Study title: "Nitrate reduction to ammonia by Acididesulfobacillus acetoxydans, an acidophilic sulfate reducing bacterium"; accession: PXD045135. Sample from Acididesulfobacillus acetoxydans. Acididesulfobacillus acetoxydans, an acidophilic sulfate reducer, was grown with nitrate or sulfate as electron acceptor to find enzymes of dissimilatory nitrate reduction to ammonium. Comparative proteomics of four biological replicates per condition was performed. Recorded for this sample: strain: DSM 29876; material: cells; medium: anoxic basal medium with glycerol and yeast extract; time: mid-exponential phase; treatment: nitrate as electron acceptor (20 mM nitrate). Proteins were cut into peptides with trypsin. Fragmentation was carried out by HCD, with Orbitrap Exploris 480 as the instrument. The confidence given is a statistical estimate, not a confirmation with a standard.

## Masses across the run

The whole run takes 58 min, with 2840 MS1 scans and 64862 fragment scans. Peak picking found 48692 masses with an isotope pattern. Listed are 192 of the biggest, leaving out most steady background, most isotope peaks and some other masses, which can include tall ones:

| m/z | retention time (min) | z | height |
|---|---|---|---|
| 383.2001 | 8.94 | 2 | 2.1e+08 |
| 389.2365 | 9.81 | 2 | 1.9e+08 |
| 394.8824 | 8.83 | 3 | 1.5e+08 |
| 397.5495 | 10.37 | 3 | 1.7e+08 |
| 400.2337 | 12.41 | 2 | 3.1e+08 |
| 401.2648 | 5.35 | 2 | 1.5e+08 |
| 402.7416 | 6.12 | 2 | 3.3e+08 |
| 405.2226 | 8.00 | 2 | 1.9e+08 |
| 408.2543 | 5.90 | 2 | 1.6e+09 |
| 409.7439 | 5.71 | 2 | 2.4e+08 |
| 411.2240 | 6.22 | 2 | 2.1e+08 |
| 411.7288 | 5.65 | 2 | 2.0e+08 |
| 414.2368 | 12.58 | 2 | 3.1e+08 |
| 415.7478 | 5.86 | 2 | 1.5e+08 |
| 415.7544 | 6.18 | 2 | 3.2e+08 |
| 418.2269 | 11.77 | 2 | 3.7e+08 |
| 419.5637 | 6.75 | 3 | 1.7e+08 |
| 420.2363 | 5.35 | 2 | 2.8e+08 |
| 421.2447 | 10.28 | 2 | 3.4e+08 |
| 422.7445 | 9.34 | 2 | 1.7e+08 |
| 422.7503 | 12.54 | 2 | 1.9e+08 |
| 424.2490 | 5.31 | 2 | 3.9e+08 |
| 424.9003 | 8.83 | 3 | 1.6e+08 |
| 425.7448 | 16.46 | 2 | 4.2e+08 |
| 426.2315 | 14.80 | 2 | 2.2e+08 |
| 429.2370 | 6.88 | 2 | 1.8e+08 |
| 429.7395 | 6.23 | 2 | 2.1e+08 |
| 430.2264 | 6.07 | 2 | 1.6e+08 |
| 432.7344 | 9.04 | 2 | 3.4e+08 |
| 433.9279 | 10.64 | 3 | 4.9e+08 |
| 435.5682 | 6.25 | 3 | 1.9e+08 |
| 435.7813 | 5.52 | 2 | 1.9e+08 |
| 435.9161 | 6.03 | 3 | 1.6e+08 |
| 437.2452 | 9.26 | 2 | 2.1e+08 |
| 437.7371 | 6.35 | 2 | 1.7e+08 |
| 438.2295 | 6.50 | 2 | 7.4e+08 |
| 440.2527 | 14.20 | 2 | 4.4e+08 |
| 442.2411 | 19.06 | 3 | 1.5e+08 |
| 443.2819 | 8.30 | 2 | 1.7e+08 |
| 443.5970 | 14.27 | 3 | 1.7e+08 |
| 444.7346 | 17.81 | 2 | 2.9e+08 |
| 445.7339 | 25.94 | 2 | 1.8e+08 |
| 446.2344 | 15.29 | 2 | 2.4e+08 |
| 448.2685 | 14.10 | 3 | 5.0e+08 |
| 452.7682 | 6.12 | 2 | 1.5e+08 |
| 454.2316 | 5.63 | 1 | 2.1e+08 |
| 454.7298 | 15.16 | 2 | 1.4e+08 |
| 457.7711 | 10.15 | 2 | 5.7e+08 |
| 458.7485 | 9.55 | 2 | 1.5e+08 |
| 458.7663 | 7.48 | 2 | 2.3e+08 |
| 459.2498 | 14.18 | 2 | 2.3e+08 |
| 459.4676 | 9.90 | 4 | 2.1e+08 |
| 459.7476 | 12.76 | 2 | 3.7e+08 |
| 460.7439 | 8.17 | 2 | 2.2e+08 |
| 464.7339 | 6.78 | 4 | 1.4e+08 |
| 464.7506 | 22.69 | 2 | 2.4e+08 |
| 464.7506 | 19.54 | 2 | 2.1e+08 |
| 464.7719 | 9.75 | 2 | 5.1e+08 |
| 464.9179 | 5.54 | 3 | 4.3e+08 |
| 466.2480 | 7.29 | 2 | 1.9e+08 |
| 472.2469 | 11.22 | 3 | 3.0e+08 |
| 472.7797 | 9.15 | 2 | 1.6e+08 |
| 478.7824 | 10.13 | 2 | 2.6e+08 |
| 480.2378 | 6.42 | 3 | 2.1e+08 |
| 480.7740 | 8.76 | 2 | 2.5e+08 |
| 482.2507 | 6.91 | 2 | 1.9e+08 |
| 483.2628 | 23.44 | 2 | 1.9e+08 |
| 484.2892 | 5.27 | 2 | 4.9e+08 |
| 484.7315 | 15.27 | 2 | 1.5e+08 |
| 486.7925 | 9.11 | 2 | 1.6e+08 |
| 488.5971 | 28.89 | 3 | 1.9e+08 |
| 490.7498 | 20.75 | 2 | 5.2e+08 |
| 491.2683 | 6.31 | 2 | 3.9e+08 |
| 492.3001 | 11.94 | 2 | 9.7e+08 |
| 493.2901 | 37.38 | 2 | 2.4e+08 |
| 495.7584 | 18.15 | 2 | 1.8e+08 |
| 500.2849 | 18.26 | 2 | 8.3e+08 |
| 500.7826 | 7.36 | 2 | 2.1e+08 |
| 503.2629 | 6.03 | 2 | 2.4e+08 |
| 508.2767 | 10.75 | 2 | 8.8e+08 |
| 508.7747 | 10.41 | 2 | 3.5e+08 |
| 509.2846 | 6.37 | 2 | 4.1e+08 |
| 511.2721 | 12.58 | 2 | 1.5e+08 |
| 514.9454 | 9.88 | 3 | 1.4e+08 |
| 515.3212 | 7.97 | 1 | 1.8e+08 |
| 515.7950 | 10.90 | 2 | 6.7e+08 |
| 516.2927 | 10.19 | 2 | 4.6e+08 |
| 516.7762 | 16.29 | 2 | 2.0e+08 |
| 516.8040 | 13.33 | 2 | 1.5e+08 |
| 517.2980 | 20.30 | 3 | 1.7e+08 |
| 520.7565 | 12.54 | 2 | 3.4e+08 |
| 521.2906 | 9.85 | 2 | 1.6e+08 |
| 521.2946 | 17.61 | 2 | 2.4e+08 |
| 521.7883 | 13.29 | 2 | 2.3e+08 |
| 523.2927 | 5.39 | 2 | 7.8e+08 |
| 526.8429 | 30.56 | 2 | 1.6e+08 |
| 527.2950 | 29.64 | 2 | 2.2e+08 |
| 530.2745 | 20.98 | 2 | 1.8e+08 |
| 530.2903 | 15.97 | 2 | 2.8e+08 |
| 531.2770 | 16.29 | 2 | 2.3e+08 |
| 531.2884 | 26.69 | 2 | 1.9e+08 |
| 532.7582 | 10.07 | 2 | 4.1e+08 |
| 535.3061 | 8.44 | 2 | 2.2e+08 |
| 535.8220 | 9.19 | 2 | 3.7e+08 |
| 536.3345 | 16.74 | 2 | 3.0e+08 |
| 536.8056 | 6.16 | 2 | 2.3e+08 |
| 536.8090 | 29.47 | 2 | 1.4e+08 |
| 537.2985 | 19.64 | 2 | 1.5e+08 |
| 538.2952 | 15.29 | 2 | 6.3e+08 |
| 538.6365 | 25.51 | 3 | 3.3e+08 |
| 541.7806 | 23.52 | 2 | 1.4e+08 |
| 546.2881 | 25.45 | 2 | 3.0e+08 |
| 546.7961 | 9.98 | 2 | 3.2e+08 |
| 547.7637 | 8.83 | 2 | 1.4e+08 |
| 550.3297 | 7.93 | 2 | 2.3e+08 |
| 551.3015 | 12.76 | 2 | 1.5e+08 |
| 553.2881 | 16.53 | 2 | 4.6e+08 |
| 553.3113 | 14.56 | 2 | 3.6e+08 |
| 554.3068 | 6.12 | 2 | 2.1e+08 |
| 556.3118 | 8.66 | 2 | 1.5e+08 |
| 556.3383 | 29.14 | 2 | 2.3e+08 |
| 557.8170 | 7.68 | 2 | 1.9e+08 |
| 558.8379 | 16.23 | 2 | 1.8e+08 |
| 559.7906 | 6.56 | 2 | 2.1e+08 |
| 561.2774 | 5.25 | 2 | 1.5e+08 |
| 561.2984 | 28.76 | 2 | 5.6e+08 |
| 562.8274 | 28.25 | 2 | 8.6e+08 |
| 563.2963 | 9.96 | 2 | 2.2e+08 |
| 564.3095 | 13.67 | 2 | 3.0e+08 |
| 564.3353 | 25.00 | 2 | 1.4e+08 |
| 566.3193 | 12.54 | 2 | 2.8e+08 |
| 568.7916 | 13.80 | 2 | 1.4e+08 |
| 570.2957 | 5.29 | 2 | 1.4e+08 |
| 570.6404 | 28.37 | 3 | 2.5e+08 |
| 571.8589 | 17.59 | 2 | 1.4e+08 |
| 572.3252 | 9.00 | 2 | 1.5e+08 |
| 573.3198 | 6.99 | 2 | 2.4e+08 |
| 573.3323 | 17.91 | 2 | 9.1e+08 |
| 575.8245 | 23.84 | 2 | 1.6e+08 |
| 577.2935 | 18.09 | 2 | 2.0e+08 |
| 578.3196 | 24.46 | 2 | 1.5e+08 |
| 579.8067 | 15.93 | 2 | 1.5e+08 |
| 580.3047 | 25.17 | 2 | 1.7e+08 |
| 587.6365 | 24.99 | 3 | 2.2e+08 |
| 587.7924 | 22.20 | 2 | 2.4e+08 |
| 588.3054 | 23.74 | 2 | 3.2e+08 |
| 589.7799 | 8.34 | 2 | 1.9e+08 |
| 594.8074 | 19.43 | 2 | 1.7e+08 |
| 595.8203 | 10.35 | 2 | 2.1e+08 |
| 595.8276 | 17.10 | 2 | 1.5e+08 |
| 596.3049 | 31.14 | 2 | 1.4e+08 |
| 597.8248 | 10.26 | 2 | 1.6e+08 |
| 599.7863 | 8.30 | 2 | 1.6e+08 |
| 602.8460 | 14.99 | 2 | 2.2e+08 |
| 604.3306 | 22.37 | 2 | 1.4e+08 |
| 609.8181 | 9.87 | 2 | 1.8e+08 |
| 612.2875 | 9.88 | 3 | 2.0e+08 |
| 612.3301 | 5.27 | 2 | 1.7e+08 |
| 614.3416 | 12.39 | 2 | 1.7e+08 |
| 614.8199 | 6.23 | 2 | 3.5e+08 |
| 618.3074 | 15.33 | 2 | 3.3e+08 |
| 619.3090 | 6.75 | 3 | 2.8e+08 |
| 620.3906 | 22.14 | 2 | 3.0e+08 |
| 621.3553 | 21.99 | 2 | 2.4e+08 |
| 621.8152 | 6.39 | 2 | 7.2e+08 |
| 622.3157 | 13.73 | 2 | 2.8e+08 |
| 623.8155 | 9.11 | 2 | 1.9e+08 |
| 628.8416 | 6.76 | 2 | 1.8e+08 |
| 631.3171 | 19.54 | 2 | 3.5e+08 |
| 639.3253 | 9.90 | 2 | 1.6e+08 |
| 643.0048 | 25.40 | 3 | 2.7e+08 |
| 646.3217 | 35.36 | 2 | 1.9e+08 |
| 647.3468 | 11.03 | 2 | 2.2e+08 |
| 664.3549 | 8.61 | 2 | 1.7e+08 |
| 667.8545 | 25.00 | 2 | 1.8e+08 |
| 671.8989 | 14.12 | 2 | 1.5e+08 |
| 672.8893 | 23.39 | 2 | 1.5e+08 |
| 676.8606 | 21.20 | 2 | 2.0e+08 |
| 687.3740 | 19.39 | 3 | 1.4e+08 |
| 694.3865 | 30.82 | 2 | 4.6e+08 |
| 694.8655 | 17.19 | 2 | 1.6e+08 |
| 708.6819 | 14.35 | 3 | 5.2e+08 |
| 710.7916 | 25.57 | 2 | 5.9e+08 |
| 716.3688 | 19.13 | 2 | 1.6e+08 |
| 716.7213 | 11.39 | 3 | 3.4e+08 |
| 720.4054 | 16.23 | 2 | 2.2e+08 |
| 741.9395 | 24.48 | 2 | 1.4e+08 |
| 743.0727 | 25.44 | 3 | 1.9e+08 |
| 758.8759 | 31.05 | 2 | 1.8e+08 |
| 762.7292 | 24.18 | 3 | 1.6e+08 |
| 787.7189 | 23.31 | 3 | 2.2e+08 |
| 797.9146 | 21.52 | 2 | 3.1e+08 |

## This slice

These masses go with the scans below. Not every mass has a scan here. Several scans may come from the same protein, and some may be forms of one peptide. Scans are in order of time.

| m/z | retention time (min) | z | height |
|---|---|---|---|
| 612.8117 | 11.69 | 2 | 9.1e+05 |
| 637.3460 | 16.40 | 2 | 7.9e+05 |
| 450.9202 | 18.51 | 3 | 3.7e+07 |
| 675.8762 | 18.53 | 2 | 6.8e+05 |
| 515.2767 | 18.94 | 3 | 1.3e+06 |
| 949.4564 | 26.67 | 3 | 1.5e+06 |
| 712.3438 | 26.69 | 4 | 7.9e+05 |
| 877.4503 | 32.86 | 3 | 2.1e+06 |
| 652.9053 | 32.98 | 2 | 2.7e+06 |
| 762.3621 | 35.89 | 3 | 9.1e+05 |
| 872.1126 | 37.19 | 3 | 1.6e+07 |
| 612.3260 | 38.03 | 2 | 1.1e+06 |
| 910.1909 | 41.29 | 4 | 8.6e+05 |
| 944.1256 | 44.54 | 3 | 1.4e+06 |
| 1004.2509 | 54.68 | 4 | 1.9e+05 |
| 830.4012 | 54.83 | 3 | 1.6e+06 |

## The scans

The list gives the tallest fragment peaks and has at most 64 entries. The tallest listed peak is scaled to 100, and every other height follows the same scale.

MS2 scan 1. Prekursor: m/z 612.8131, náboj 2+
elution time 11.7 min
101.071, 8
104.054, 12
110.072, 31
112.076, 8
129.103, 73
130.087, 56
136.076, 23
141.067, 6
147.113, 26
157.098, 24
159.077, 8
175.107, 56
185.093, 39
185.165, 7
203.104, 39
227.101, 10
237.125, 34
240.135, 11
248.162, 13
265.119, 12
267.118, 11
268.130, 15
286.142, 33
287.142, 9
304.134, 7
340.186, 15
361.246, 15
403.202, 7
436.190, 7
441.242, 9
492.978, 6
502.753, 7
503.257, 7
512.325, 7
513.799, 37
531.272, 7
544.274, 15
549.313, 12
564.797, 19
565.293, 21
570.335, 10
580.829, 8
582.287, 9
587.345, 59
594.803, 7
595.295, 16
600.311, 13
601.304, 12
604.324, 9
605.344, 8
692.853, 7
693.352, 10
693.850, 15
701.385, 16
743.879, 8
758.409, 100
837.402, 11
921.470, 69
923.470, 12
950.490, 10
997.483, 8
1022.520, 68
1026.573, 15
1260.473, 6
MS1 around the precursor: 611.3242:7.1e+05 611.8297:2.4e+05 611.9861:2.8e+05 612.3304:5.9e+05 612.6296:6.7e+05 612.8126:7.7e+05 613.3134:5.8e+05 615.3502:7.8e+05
Peak identities: 147.11 -> y1 | 248.16 -> y2 | 361.25 -> y3 | 587.35 -> y5 | 701.39 -> y6 | 758.41 -> y7 | 921.47 -> y8 | 1022.52 -> y9 | 203.10 -> b2 | 129.10 -> y1-H2O | 130.09 -> y1-NH3 | 502.75 -> y9-H2O++ | 503.26 -> y9-NH3++ | 185.09 -> b2-H2O | 286.14 -> b3-H2O | 175.11 -> a2 | 227.10 -> int(PE) | 237.13 -> int(TY-CO) | 265.12 -> int(TY) | 340.19 -> int(PEL) | 136.08 -> Imm-Y
Best candidate: TTTYGNPELTK
Assignment confidence: high

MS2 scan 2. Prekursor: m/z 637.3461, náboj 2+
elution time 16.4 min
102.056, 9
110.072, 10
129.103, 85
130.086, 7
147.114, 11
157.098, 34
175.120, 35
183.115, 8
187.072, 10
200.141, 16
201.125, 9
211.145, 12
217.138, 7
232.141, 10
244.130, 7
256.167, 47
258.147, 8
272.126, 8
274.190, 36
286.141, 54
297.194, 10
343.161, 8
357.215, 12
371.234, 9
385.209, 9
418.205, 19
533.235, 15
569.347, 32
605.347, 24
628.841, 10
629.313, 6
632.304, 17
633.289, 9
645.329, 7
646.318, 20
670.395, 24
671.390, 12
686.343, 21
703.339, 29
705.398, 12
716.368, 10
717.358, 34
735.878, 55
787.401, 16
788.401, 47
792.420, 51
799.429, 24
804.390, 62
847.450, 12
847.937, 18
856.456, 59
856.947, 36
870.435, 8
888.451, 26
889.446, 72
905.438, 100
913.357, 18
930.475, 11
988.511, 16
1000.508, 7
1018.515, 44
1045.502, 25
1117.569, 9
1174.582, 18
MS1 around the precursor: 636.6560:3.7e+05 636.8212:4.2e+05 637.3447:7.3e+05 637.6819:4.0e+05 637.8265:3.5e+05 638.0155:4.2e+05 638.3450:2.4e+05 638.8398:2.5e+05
Peak identities: 175.12 -> y1 | 274.19 -> y2 | 632.30 -> y5 | 703.34 -> y6 | 804.39 -> y7 | 905.44 -> y8 | 1018.52 -> y9 | 157.10 -> b2 | 256.17 -> b3 | 1000.51 -> b10 | 129.10 -> a2 | 371.23 -> int(GVLT) | 102.06 -> Imm-E
Best candidate: VGVLTTANEDVR
Assignment confidence: high

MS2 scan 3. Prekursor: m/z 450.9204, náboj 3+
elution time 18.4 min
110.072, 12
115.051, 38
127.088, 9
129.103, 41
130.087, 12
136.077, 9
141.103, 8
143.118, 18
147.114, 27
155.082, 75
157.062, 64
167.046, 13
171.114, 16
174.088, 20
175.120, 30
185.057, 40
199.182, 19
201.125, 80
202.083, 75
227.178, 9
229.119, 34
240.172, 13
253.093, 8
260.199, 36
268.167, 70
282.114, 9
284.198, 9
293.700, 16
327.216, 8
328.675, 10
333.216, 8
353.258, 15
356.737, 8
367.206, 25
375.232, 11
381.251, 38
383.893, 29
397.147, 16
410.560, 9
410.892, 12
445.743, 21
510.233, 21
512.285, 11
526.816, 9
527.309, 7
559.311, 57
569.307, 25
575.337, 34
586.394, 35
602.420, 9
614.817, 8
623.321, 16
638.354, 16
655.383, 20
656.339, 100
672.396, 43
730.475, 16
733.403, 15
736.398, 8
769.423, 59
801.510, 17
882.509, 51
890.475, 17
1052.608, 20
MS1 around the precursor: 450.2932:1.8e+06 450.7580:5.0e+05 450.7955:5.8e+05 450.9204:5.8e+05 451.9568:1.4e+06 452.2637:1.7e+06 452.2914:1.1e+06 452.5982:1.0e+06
Peak identities: 147.11 -> y1 | 260.20 -> y2 | 512.29 -> y4 | 569.31 -> y5 | 656.34 -> y6 | 328.68 -> y6++ | 769.42 -> y7 | 882.51 -> y8 | 1052.61 -> y10 | 526.82 -> y10++ | 575.34 -> y11++ | 383.89 -> y11+++ | 202.08 -> b2 | 129.10 -> y1-H2O | 130.09 -> y1-NH3 | 185.06 -> b2-NH3 | 174.09 -> a2 | 268.17 -> int(PGI) | 284.20 -> int(GIL) | 381.25 -> int(PGIL) | 397.15 -> int(SGHD) | 110.07 -> Imm-H
Best candidate: SNPGILISGHDLK
Assignment confidence: high

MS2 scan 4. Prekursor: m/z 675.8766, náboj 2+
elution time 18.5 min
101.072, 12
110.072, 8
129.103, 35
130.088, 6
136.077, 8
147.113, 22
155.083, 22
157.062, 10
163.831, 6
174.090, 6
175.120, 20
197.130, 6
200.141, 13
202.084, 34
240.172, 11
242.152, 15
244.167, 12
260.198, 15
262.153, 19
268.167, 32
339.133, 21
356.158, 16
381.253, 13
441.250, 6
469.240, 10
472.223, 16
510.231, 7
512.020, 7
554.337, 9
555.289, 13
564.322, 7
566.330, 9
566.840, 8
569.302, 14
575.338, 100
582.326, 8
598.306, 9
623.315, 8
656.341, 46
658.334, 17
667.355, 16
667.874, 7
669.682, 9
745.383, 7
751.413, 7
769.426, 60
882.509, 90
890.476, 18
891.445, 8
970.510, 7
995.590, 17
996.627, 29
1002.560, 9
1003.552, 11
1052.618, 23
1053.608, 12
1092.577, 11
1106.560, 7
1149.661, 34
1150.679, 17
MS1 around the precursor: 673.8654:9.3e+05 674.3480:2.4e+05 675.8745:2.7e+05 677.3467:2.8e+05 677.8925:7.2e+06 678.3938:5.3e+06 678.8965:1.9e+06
Same neutral mass as scan 3, in a different charge state and at about the same time. Shared peaks include that scan's y1, y2, y5, y6, y7, y8, y10 and y11++.
Peak identities: 147.11 -> y1 | 260.20 -> y2 | 569.30 -> y5 | 656.34 -> y6 | 769.43 -> y7 | 882.51 -> y8 | 995.59 -> y9 | 1052.62 -> y10 | 1149.66 -> y11 | 575.34 -> y11++ | 202.08 -> b2 | 356.16 -> b4 | 469.24 -> b5 | 582.33 -> b6 | 129.10 -> y1-H2O | 130.09 -> y1-NH3 | 751.41 -> y7-H2O | 566.33 -> y11-H2O++ | 339.13 -> b4-NH3 | 564.32 -> b6-H2O | 174.09 -> a2 | 441.25 -> a5 | 667.36 -> prec-NH3++ | 155.08 -> int(PG) | 268.17 -> int(PGI) | 381.25 -> int(PGIL) | 110.07 -> Imm-H
Best candidate: SNPGILISGHDLK
Assignment confidence: high

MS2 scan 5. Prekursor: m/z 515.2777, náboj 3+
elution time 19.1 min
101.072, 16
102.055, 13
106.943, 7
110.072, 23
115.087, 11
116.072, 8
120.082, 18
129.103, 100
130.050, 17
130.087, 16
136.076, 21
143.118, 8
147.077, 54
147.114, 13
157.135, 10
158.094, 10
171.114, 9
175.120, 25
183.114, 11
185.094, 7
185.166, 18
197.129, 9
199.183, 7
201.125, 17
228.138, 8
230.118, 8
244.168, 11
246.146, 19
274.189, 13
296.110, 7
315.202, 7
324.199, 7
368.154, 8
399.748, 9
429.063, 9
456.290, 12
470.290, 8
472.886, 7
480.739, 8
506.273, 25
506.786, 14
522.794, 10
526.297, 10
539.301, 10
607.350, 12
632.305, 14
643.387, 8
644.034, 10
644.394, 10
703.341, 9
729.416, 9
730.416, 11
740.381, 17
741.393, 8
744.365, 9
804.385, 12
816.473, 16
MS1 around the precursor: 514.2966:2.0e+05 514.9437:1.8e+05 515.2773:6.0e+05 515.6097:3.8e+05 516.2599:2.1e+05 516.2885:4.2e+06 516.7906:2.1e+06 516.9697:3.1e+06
Against scan 2, this peptide measures about 270.13 Da heavier. Recurring here: that scan's y1, y2, y5, y6 and y7. Moved by the same mass: that scan's b3 to 526.30 (b6 here).
Peak identities: 175.12 -> y1 | 274.19 -> y2 | 632.31 -> y5 | 703.34 -> y6 | 804.39 -> y7 | 526.30 -> b6 | 158.09 -> y1-NH3 | 115.09 -> a2 | 101.07 -> Imm-Q | 102.06 -> Imm-E
Best candidate: AAQVGVLTTANEDVR
Assignment confidence: fairly high

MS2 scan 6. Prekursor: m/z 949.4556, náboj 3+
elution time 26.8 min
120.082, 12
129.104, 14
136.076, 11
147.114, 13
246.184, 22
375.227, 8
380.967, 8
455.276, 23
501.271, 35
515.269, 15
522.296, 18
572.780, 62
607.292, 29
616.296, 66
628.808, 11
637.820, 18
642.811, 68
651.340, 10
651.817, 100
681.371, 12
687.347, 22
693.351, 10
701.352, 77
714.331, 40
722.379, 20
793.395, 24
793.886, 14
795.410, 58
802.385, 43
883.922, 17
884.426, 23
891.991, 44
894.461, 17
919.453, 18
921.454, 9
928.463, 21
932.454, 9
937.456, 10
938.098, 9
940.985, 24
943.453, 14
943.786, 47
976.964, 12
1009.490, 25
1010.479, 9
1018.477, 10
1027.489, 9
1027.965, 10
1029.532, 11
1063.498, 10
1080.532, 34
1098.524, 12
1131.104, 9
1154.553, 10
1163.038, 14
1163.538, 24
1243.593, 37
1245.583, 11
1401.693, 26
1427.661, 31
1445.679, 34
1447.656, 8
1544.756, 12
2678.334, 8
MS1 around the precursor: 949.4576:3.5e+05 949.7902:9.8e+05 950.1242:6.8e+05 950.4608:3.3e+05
Peak identities: 147.11 -> y1 | 246.18 -> y2 | 375.23 -> y3 | 522.30 -> y4 | 651.34 -> y5 | 722.38 -> y6 | 894.46 -> y8 | 1009.49 -> y9 | 1080.53 -> y10 | 1243.59 -> y11 | 1445.68 -> y12 | 1544.76 -> y13 | 455.28 -> b5 | 681.37 -> b7 | 795.41 -> b8 | 1029.53 -> b10 | 515.27 -> b10++ | 572.78 -> b11++ | 616.30 -> b12++ | 651.82 -> b13++ | 1401.69 -> b14 | 701.35 -> b14++ | 802.39 -> b15++ | 883.92 -> b16++ | 919.45 -> b17++ | 976.96 -> b18++ | 1027.49 -> b19++ | 1098.52 -> b21++ | 1163.04 -> b22++ | 129.10 -> y1-H2O | 1063.50 -> y10-NH3 | 1427.66 -> y12-H2O | 714.33 -> y12-H2O++ | 607.29 -> b12-H2O++ | 642.81 -> b13-H2O++ | 793.40 -> b15-H2O++ | 793.89 -> b15-NH3++ | 1018.48 -> b19-H2O++ | 943.45 -> prec-H2O+++ | 943.79 -> prec-NH3+++ | 120.08 -> Imm-F | 136.08 -> Imm-Y | 884.43 -> b16++ 13C | 1163.54 -> b22++ 13C
Best candidate: AGGRIPENPHDSAVW(ox)YADTAAEFEVK
Assignment confidence: fairly high

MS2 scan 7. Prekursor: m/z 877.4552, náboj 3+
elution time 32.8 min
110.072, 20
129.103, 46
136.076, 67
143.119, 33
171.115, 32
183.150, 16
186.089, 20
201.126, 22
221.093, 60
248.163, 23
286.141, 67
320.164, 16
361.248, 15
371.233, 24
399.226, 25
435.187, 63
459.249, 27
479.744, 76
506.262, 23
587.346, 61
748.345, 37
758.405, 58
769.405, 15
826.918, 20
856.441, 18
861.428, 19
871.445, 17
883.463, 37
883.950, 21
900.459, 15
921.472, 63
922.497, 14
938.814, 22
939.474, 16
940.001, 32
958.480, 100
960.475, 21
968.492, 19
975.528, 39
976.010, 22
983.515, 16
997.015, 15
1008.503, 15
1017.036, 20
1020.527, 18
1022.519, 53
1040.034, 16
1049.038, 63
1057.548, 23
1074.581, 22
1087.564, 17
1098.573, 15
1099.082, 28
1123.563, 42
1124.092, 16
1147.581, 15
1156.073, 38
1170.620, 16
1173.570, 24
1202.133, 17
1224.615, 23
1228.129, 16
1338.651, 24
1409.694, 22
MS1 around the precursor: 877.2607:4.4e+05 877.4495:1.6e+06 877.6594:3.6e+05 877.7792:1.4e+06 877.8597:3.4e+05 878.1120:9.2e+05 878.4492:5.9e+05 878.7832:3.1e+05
Against scan 1, the neutral mass is about 1405.73 Da heavier. Shared peaks include scan 1's y2, y3, y5, y7, y8 and y9.
Peak identities: 248.16 -> y2 | 361.25 -> y3 | 587.35 -> y5 | 758.41 -> y7 | 921.47 -> y8 | 1022.52 -> y9 | 1123.56 -> y10 | 1224.62 -> y11 | 1338.65 -> y12 | 1409.69 -> y13 | 769.41 -> y14++ | 826.92 -> y15++ | 883.46 -> y16++ | 940.00 -> y17++ | 975.53 -> y18++ | 1049.04 -> y19++ | 1098.57 -> y20++ | 1156.07 -> y21++ | 221.09 -> b2 | 320.16 -> b3 | 435.19 -> b4 | 129.10 -> y1-H2O | 1017.04 -> y19-CH4SO++ | 1040.03 -> y19-H2O++ | 1124.09 -> y21-CH4SO++ | 1147.58 -> y21-NH3++ | 960.48 -> b9-H2O | 871.45 -> prec-H2O+++ | 186.09 -> int(AN) | 136.08 -> Imm-Y | 1099.08 -> y20++ 13C
Best candidate: YGVDVM(ox)ALLDKANTTTYGNPELTK
Assignment confidence: fairly high
Probable second peptide in the scan: VADLIDANAEKLAM(ox)IETLDNGKPIRETTGIDVPLSSDHFR [z=5] - 171.12 -> b2 | 286.14 -> b3 | 399.23 -> b4 | 459.25 -> y3 | 748.35 -> y6 | 861.43 -> y7 | 958.48 -> y8 | 1057.55 -> y9

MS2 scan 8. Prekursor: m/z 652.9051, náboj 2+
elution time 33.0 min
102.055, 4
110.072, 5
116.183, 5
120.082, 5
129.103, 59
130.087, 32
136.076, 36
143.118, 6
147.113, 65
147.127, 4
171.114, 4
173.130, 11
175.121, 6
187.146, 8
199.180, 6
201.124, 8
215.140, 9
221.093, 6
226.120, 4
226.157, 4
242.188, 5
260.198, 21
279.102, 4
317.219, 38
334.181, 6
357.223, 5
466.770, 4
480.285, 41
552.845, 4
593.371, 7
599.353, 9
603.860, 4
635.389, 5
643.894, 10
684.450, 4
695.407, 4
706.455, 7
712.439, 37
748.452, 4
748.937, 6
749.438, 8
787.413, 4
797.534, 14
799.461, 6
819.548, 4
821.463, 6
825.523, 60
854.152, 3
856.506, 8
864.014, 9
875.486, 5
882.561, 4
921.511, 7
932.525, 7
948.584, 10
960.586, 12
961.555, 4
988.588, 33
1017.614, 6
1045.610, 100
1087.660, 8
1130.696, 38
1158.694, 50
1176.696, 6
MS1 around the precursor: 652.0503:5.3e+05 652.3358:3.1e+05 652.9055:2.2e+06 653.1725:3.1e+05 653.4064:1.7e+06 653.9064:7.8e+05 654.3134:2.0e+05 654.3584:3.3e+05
Peak identities: 147.11 -> y1 | 260.20 -> y2 | 317.22 -> y3 | 480.29 -> y4 | 593.37 -> y5 | 706.46 -> y6 | 948.58 -> y8 | 552.85 -> y9++ | 201.12 -> b2 | 357.22 -> b3 | 599.35 -> b5 | 712.44 -> b6 | 825.52 -> b7 | 988.59 -> b8 | 1045.61 -> b9 | 1158.69 -> b10 | 129.10 -> y1-H2O | 130.09 -> y1-NH3 | 242.19 -> y2-H2O | 1087.66 -> y9-NH3 | 695.41 -> b6-NH3 | 173.13 -> a2 | 797.53 -> a7 | 1017.61 -> a9 | 1130.70 -> a10 | 643.89 -> prec-H2O++ | 143.12 -> int(GL-CO) | 171.11 -> int(GL) | 221.09 -> int(YG) | 334.18 -> int(IYG) | 102.06 -> Imm-E | 136.08 -> Imm-Y
Best candidate: SLRELLIYGLK
Assignment confidence: high

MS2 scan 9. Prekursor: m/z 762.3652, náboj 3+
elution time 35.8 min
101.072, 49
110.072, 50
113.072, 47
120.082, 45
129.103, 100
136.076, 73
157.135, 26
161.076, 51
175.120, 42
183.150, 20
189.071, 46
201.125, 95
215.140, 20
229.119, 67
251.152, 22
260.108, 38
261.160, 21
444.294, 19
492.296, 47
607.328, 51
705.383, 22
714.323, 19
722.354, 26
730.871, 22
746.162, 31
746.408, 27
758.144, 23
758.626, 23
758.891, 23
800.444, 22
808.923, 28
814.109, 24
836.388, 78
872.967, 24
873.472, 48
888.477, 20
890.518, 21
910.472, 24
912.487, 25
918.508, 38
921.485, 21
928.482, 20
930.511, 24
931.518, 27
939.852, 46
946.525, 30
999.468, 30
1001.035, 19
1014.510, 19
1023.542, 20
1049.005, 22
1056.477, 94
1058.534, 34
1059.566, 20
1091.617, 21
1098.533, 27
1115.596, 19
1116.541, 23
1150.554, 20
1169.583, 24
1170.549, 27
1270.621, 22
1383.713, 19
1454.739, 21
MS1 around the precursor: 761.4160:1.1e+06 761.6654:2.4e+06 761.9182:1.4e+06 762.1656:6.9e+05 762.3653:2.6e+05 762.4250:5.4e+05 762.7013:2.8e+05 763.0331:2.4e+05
Peak identities: 175.12 -> y1 | 492.30 -> y4 | 607.33 -> y5 | 722.35 -> y6 | 836.39 -> y7 | 999.47 -> y8 | 1056.48 -> y9 | 1169.58 -> y10 | 1270.62 -> y11 | 1383.71 -> y12 | 1454.74 -> y13 | 1049.01 -> y19++ | 189.07 -> b2 | 260.11 -> b3 | 1116.54 -> b11 | 1098.53 -> b11-H2O | 161.08 -> a2 | 110.07 -> Imm-H | 120.08 -> Imm-F | 136.08 -> Imm-Y
Best candidate: GMAAYAEHALTLGYNDDGIFR
Assignment confidence: high

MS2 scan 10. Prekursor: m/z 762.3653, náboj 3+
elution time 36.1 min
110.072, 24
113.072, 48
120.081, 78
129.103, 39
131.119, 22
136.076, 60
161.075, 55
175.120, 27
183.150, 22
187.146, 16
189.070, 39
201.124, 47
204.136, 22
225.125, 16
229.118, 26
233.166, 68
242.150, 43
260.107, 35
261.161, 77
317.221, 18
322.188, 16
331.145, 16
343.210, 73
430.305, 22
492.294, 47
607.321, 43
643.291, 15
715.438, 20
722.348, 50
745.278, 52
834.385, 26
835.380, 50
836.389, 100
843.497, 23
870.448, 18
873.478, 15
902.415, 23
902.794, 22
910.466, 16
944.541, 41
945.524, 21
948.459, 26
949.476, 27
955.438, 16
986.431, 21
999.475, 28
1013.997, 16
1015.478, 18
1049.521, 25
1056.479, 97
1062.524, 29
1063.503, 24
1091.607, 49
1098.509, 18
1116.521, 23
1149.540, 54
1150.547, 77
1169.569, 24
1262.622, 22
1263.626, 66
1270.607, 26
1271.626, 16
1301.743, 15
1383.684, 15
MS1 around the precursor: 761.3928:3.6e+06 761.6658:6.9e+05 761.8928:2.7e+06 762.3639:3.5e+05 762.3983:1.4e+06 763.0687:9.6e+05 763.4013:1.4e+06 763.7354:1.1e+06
The same precursor as scan 9 and at about the same time. The peaks in common include scan 9's y4, y5, y6, y7, y9, y10, y11 and y12.
Peak identities: 175.12 -> y1 | 322.19 -> y2 | 492.29 -> y4 | 607.32 -> y5 | 722.35 -> y6 | 836.39 -> y7 | 1056.48 -> y9 | 1169.57 -> y10 | 1270.61 -> y11 | 1383.68 -> y12 | 189.07 -> b2 | 260.11 -> b3 | 331.15 -> b4 | 1015.48 -> b10 | 1116.52 -> b11 | 1098.51 -> b11-H2O | 161.08 -> a2 | 110.07 -> Imm-H | 120.08 -> Imm-F | 136.08 -> Imm-Y
Best candidate: GMAAYAEHALTLGYNDDGIFR
Assignment confidence: high
Probable second peptide in the scan: LQPENSAMDPIFTQDAVILGK [z=3] - 204.14 -> y2 | 242.15 -> b2 | 317.22 -> y3 | 430.31 -> y4 | 715.44 -> y7 | 843.50 -> y8 | 944.54 -> y9 | 986.43 -> b9 | 1091.61 -> y10 | 1301.74 -> y12

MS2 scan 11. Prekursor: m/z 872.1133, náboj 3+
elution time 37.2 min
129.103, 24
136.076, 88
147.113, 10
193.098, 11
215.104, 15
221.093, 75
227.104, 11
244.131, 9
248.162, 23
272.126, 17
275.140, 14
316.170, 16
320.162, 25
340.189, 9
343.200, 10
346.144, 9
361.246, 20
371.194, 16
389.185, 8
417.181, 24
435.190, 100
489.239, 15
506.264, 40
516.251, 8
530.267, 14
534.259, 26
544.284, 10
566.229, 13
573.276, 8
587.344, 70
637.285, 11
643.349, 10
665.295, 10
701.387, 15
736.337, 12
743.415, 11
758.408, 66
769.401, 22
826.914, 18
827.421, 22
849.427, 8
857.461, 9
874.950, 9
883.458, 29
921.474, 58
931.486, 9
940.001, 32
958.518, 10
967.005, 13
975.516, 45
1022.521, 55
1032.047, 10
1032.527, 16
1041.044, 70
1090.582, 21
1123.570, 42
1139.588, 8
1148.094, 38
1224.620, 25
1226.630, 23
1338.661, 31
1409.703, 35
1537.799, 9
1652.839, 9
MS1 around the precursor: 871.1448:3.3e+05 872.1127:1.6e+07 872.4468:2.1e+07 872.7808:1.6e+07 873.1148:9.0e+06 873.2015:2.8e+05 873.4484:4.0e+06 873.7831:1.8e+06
Compared with scan 7, the neutral mass is about 16.03 Da lighter. Shared peaks include that scan's y11, y12, y13, y14++, y15++, y16++, y17++ and y18++. Moved by the same mass, divided by the ion's charge: that scan's y19++ to 1041.04, y20++ to 1090.58.
Peak identities: 147.11 -> y1 | 248.16 -> y2 | 361.25 -> y3 | 587.34 -> y5 | 701.39 -> y6 | 758.41 -> y7 | 921.47 -> y8 | 1022.52 -> y9 | 1123.57 -> y10 | 1224.62 -> y11 | 1338.66 -> y12 | 1409.70 -> y13 | 1537.80 -> y14 | 769.40 -> y14++ | 826.91 -> y15++ | 883.46 -> y16++ | 940.00 -> y17++ | 975.52 -> y18++ | 1041.04 -> y19++ | 1090.58 -> y20++ | 1148.09 -> y21++ | 221.09 -> b2 | 320.16 -> b3 | 435.19 -> b4 | 534.26 -> b5 | 665.30 -> b6 | 736.34 -> b7 | 849.43 -> b8 | 129.10 -> y1-H2O | 371.19 -> y7-NH3++ | 874.95 -> y16-NH3++ | 931.49 -> y17-NH3++ | 967.01 -> y18-NH3++ | 1032.53 -> y19-NH3++ | 417.18 -> b4-H2O | 516.25 -> b5-H2O | 193.10 -> a2 | 506.26 -> a5 | 215.10 -> int(VD) | 227.10 -> int(PE) | 244.13 -> int(DK) | 272.13 -> int(GVD) | 316.17 -> int(MAL) | 340.19 -> int(PEL) | 346.14 -> int(DVM) | 136.08 -> Imm-Y | 827.42 -> y15++ 13C
Best candidate: YGVDVMALLDKANTTTYGNPELTK
Assignment confidence: high

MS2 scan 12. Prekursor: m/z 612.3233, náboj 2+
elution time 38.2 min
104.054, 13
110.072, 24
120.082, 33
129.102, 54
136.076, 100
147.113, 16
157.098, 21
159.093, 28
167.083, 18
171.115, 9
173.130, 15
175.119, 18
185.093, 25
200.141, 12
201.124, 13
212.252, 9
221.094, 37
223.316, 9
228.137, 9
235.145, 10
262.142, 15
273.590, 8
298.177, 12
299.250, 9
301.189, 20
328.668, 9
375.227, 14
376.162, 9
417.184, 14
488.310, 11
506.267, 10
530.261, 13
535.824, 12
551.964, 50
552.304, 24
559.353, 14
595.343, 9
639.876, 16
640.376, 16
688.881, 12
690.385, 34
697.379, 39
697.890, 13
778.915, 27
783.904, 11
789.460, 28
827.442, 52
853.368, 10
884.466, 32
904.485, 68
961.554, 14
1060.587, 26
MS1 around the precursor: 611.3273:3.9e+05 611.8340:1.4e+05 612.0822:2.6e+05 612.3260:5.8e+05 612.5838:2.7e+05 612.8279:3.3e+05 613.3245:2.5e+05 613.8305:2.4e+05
Peak identities: 147.11 -> y1 | 262.14 -> y2 | 375.23 -> y3 | 488.31 -> y4 | 559.35 -> y5 | 690.39 -> y6 | 789.46 -> y7 | 904.49 -> y8 | 1060.59 -> y10 | 221.09 -> b2 | 129.10 -> y1-H2O | 417.18 -> b4-H2O | 104.05 -> Imm-M | 136.08 -> Imm-Y
Best candidate: YGVDVMALLDK
Assignment confidence: high

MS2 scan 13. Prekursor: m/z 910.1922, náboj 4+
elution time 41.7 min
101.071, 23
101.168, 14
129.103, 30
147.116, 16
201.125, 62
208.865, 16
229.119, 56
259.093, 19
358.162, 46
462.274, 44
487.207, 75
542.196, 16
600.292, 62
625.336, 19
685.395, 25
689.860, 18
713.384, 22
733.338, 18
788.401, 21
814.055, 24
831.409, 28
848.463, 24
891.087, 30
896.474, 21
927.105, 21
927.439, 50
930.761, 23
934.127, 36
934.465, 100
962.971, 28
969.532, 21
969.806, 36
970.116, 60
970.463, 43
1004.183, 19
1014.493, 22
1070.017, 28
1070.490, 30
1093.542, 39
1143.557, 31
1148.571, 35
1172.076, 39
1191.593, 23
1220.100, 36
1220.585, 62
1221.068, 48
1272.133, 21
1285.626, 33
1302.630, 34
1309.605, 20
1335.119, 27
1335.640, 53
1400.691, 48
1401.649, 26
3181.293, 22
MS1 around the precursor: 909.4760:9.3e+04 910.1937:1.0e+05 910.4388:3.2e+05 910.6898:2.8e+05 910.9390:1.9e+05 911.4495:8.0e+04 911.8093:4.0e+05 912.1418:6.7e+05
Peak identities: 147.12 -> y1 | 462.27 -> y4 | 625.34 -> y5 | 788.40 -> y6 | 1093.54 -> y9 | 962.97 -> y16++ | 1070.02 -> y18++ | 1191.59 -> y21++ | 1220.10 -> y22++ | 1335.12 -> y24++ | 229.12 -> b2 | 358.16 -> b3 | 487.21 -> b4 | 600.29 -> b5 | 713.38 -> b6 | 1400.69 -> b13 | 129.10 -> y1-H2O | 201.13 -> a2 | 101.07 -> Imm-Q
Best candidate: DLEELLQQTEGSGVDVYTHGEMLPAHYYPAFK
Assignment confidence: fairly high

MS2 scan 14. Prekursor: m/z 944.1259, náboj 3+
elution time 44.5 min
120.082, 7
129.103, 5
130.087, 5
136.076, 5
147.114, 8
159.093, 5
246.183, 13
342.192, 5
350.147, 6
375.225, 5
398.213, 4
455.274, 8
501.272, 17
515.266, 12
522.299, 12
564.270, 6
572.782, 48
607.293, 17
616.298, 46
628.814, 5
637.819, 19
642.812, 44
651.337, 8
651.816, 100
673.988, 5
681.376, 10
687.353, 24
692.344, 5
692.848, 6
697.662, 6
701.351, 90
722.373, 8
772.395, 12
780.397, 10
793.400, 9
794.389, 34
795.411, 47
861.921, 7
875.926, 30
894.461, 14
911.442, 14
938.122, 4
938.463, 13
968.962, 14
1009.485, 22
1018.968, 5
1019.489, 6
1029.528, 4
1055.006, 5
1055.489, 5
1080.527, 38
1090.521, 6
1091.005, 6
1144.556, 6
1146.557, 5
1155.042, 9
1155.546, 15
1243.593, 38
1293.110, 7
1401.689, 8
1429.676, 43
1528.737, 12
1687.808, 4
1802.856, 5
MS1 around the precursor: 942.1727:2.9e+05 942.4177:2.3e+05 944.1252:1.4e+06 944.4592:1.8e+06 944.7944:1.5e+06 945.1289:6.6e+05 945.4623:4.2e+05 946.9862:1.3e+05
Relative to scan 6, the neutral mass is about 15.99 Da lighter. The peaks in common include scan 6's y3, y4, y5, y6, y8, y9, y10 and y11. Moved by the same mass, divided by the ion's charge: that scan's b15++ to 794.39, b16++ to 875.93, b17++ to 911.44, b18++ to 968.96, b19++ to 1019.49.
Peak identities: 147.11 -> y1 | 246.18 -> y2 | 375.23 -> y3 | 522.30 -> y4 | 651.34 -> y5 | 722.37 -> y6 | 793.40 -> y7 | 894.46 -> y8 | 1009.49 -> y9 | 1080.53 -> y10 | 1243.59 -> y11 | 1429.68 -> y12 | 1528.74 -> y13 | 342.19 -> b4 | 455.27 -> b5 | 681.38 -> b7 | 795.41 -> b8 | 398.21 -> b8++ | 1029.53 -> b10 | 515.27 -> b10++ | 1144.56 -> b11 | 572.78 -> b11++ | 616.30 -> b12++ | 651.82 -> b13++ | 1401.69 -> b14 | 701.35 -> b14++ | 794.39 -> b15++ | 875.93 -> b16++ | 911.44 -> b17++ | 968.96 -> b18++ | 1019.49 -> b19++ | 1055.01 -> b20++ | 1090.52 -> b21++ | 1155.04 -> b22++ | 1293.11 -> b24++ | 129.10 -> y1-H2O | 130.09 -> y1-NH3 | 564.27 -> b11-NH3++ | 607.29 -> b12-H2O++ | 642.81 -> b13-H2O++ | 692.34 -> b14-H2O++ | 692.85 -> b14-NH3++ | 938.12 -> prec-H2O+++ | 938.46 -> prec-NH3+++ | 350.15 -> int(PHD) | 120.08 -> Imm-F | 136.08 -> Imm-Y | 159.09 -> Imm-W | 1155.55 -> b22++ 13C
Best candidate: AGGRIPENPHDSAVWYADTAAEFEVK
Assignment confidence: high

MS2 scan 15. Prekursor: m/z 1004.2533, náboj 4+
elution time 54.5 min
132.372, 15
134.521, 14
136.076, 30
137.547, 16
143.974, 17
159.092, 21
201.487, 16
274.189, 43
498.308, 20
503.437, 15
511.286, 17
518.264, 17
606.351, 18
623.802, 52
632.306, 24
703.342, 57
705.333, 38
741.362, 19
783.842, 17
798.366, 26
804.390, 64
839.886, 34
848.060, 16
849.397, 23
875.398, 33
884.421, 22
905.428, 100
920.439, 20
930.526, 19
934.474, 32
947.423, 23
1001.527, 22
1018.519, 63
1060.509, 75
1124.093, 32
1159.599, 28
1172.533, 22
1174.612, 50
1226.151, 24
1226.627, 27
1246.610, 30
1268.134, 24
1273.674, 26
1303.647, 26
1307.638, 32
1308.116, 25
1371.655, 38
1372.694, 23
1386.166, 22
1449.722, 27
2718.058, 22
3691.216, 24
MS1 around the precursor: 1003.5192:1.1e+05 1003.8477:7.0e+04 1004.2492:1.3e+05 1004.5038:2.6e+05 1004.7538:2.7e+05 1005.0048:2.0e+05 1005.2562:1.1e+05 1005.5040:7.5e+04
Against scan 5, the neutral mass is about 2470.17 Da heavier. Shared peaks include scan 5's y2, y5, y6 and y7.
Peak identities: 274.19 -> y2 | 518.26 -> y4 | 632.31 -> y5 | 703.34 -> y6 | 804.39 -> y7 | 905.43 -> y8 | 1018.52 -> y9 | 1174.61 -> y11 | 1273.67 -> y12 | 1124.09 -> y21++ | 1159.60 -> y22++ | 1060.51 -> b10 | 1246.61 -> b11 | 623.80 -> b11++ | 705.33 -> b12++ | 798.37 -> b14++ | 884.42 -> b16++ | 848.06 -> b23+++ | 839.89 -> b15-H2O++ | 875.40 -> b16-H2O++ | 136.08 -> Imm-Y | 159.09 -> Imm-W
Best candidate: IPENPHDSAVWYADTAAEFEVKAAQVGVLTTANEDVR
Assignment confidence: fairly high

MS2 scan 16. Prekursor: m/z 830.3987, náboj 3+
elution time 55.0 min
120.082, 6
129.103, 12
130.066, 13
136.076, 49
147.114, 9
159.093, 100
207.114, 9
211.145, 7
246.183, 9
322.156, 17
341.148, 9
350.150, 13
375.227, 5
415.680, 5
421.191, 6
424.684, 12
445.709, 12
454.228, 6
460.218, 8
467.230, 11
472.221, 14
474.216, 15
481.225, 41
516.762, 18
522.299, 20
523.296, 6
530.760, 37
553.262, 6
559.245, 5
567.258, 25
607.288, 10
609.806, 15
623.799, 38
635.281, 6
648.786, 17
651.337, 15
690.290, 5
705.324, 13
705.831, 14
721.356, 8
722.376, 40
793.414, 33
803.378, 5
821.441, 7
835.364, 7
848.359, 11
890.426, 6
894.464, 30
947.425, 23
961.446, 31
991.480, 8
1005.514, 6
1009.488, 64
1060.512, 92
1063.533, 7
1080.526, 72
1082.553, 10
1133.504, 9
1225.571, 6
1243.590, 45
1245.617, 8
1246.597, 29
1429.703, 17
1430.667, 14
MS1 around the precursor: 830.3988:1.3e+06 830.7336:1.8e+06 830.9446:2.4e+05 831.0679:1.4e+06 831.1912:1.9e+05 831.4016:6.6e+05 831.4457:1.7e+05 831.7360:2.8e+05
Compared with scan 14, this peptide measures about 341.18 Da lighter. The peaks in common include scan 14's y4, y5, y6, y7, y8, y9, y10 and y11. Shifted by that mass, divided by the ion's charge: that scan's b8 to 454.23 (b4 here), b11 to 803.38 (b7 here), b12++ to 445.71 (b8++ here), b13++ to 481.23 (b9++ here), b14 to 1060.51 (b10 here).
Peak identities: 147.11 -> y1 | 246.18 -> y2 | 375.23 -> y3 | 522.30 -> y4 | 651.34 -> y5 | 722.38 -> y6 | 793.41 -> y7 | 894.46 -> y8 | 1009.49 -> y9 | 1080.53 -> y10 | 1243.59 -> y11 | 211.15 -> b2 | 454.23 -> b4 | 803.38 -> b7 | 445.71 -> b8++ | 961.45 -> b9 | 481.23 -> b9++ | 1060.51 -> b10 | 530.76 -> b10++ | 1246.60 -> b11 | 623.80 -> b11++ | 705.32 -> b12++ | 129.10 -> y1-H2O | 991.48 -> y9-H2O | 1225.57 -> y11-H2O | 472.22 -> b9-H2O++ | 322.16 -> int(WY-CO) | 341.15 -> int(PEN) | 350.15 -> int(WY) | 421.19 -> int(WYA) | 607.29 -> int(PHDSAV) | 690.29 -> int(PENPHD) | 120.08 -> Imm-F | 136.08 -> Imm-Y | 159.09 -> Imm-W | 705.83 -> b12++ 13C
Best candidate: IPENPHDSAVWYADTAAEFEVK
Assignment confidence: high

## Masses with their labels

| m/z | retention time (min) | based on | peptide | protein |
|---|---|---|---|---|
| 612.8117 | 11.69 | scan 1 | TTTYGNPELTK | hcp |
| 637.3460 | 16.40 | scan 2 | VGVLTTANEDVR | hcp |
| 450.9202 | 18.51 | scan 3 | SNPGILISGHDLK | hcp |
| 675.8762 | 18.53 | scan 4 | SNPGILISGHDLK | hcp |
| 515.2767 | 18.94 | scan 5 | AAQVGVLTTANEDVR | hcp |
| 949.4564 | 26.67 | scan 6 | AGGRIPENPHDSAVW(ox)YADTAAEFEVK | hcp |
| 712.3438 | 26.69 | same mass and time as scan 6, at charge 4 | AGGRIPENPHDSAVW(ox)YADTAAEFEVK | hcp |
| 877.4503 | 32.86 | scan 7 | YGVDVM(ox)ALLDKANTTTYGNPELTK | hcp |
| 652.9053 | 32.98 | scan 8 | SLRELLIYGLK | hcp |
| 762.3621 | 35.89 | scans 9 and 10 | GMAAYAEHALTLGYNDDGIFR | hcp |
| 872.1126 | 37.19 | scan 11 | YGVDVMALLDKANTTTYGNPELTK | hcp |
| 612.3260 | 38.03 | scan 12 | YGVDVMALLDK | hcp |
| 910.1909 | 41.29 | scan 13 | DLEELLQQTEGSGVDVYTHGEMLPAHYYPAFK | hcp |
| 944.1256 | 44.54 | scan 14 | AGGRIPENPHDSAVWYADTAAEFEVK | hcp |
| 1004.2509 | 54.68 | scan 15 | IPENPHDSAVWYADTAAEFEVKAAQVGVLTTANEDVR | hcp |
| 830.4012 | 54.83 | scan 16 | IPENPHDSAVWYADTAAEFEVK | hcp |

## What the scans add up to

- Scans 1, 2, 3, 4, 5, 6, 7, 8, 9, 10, 11, 12, 13, 14, 15 and 16: 12 peptides of Hydroxylamine reductase (hcp, A0A8S0W699). These scans cover residues 103-175, 204-227 and 234-278 of its 549 residues.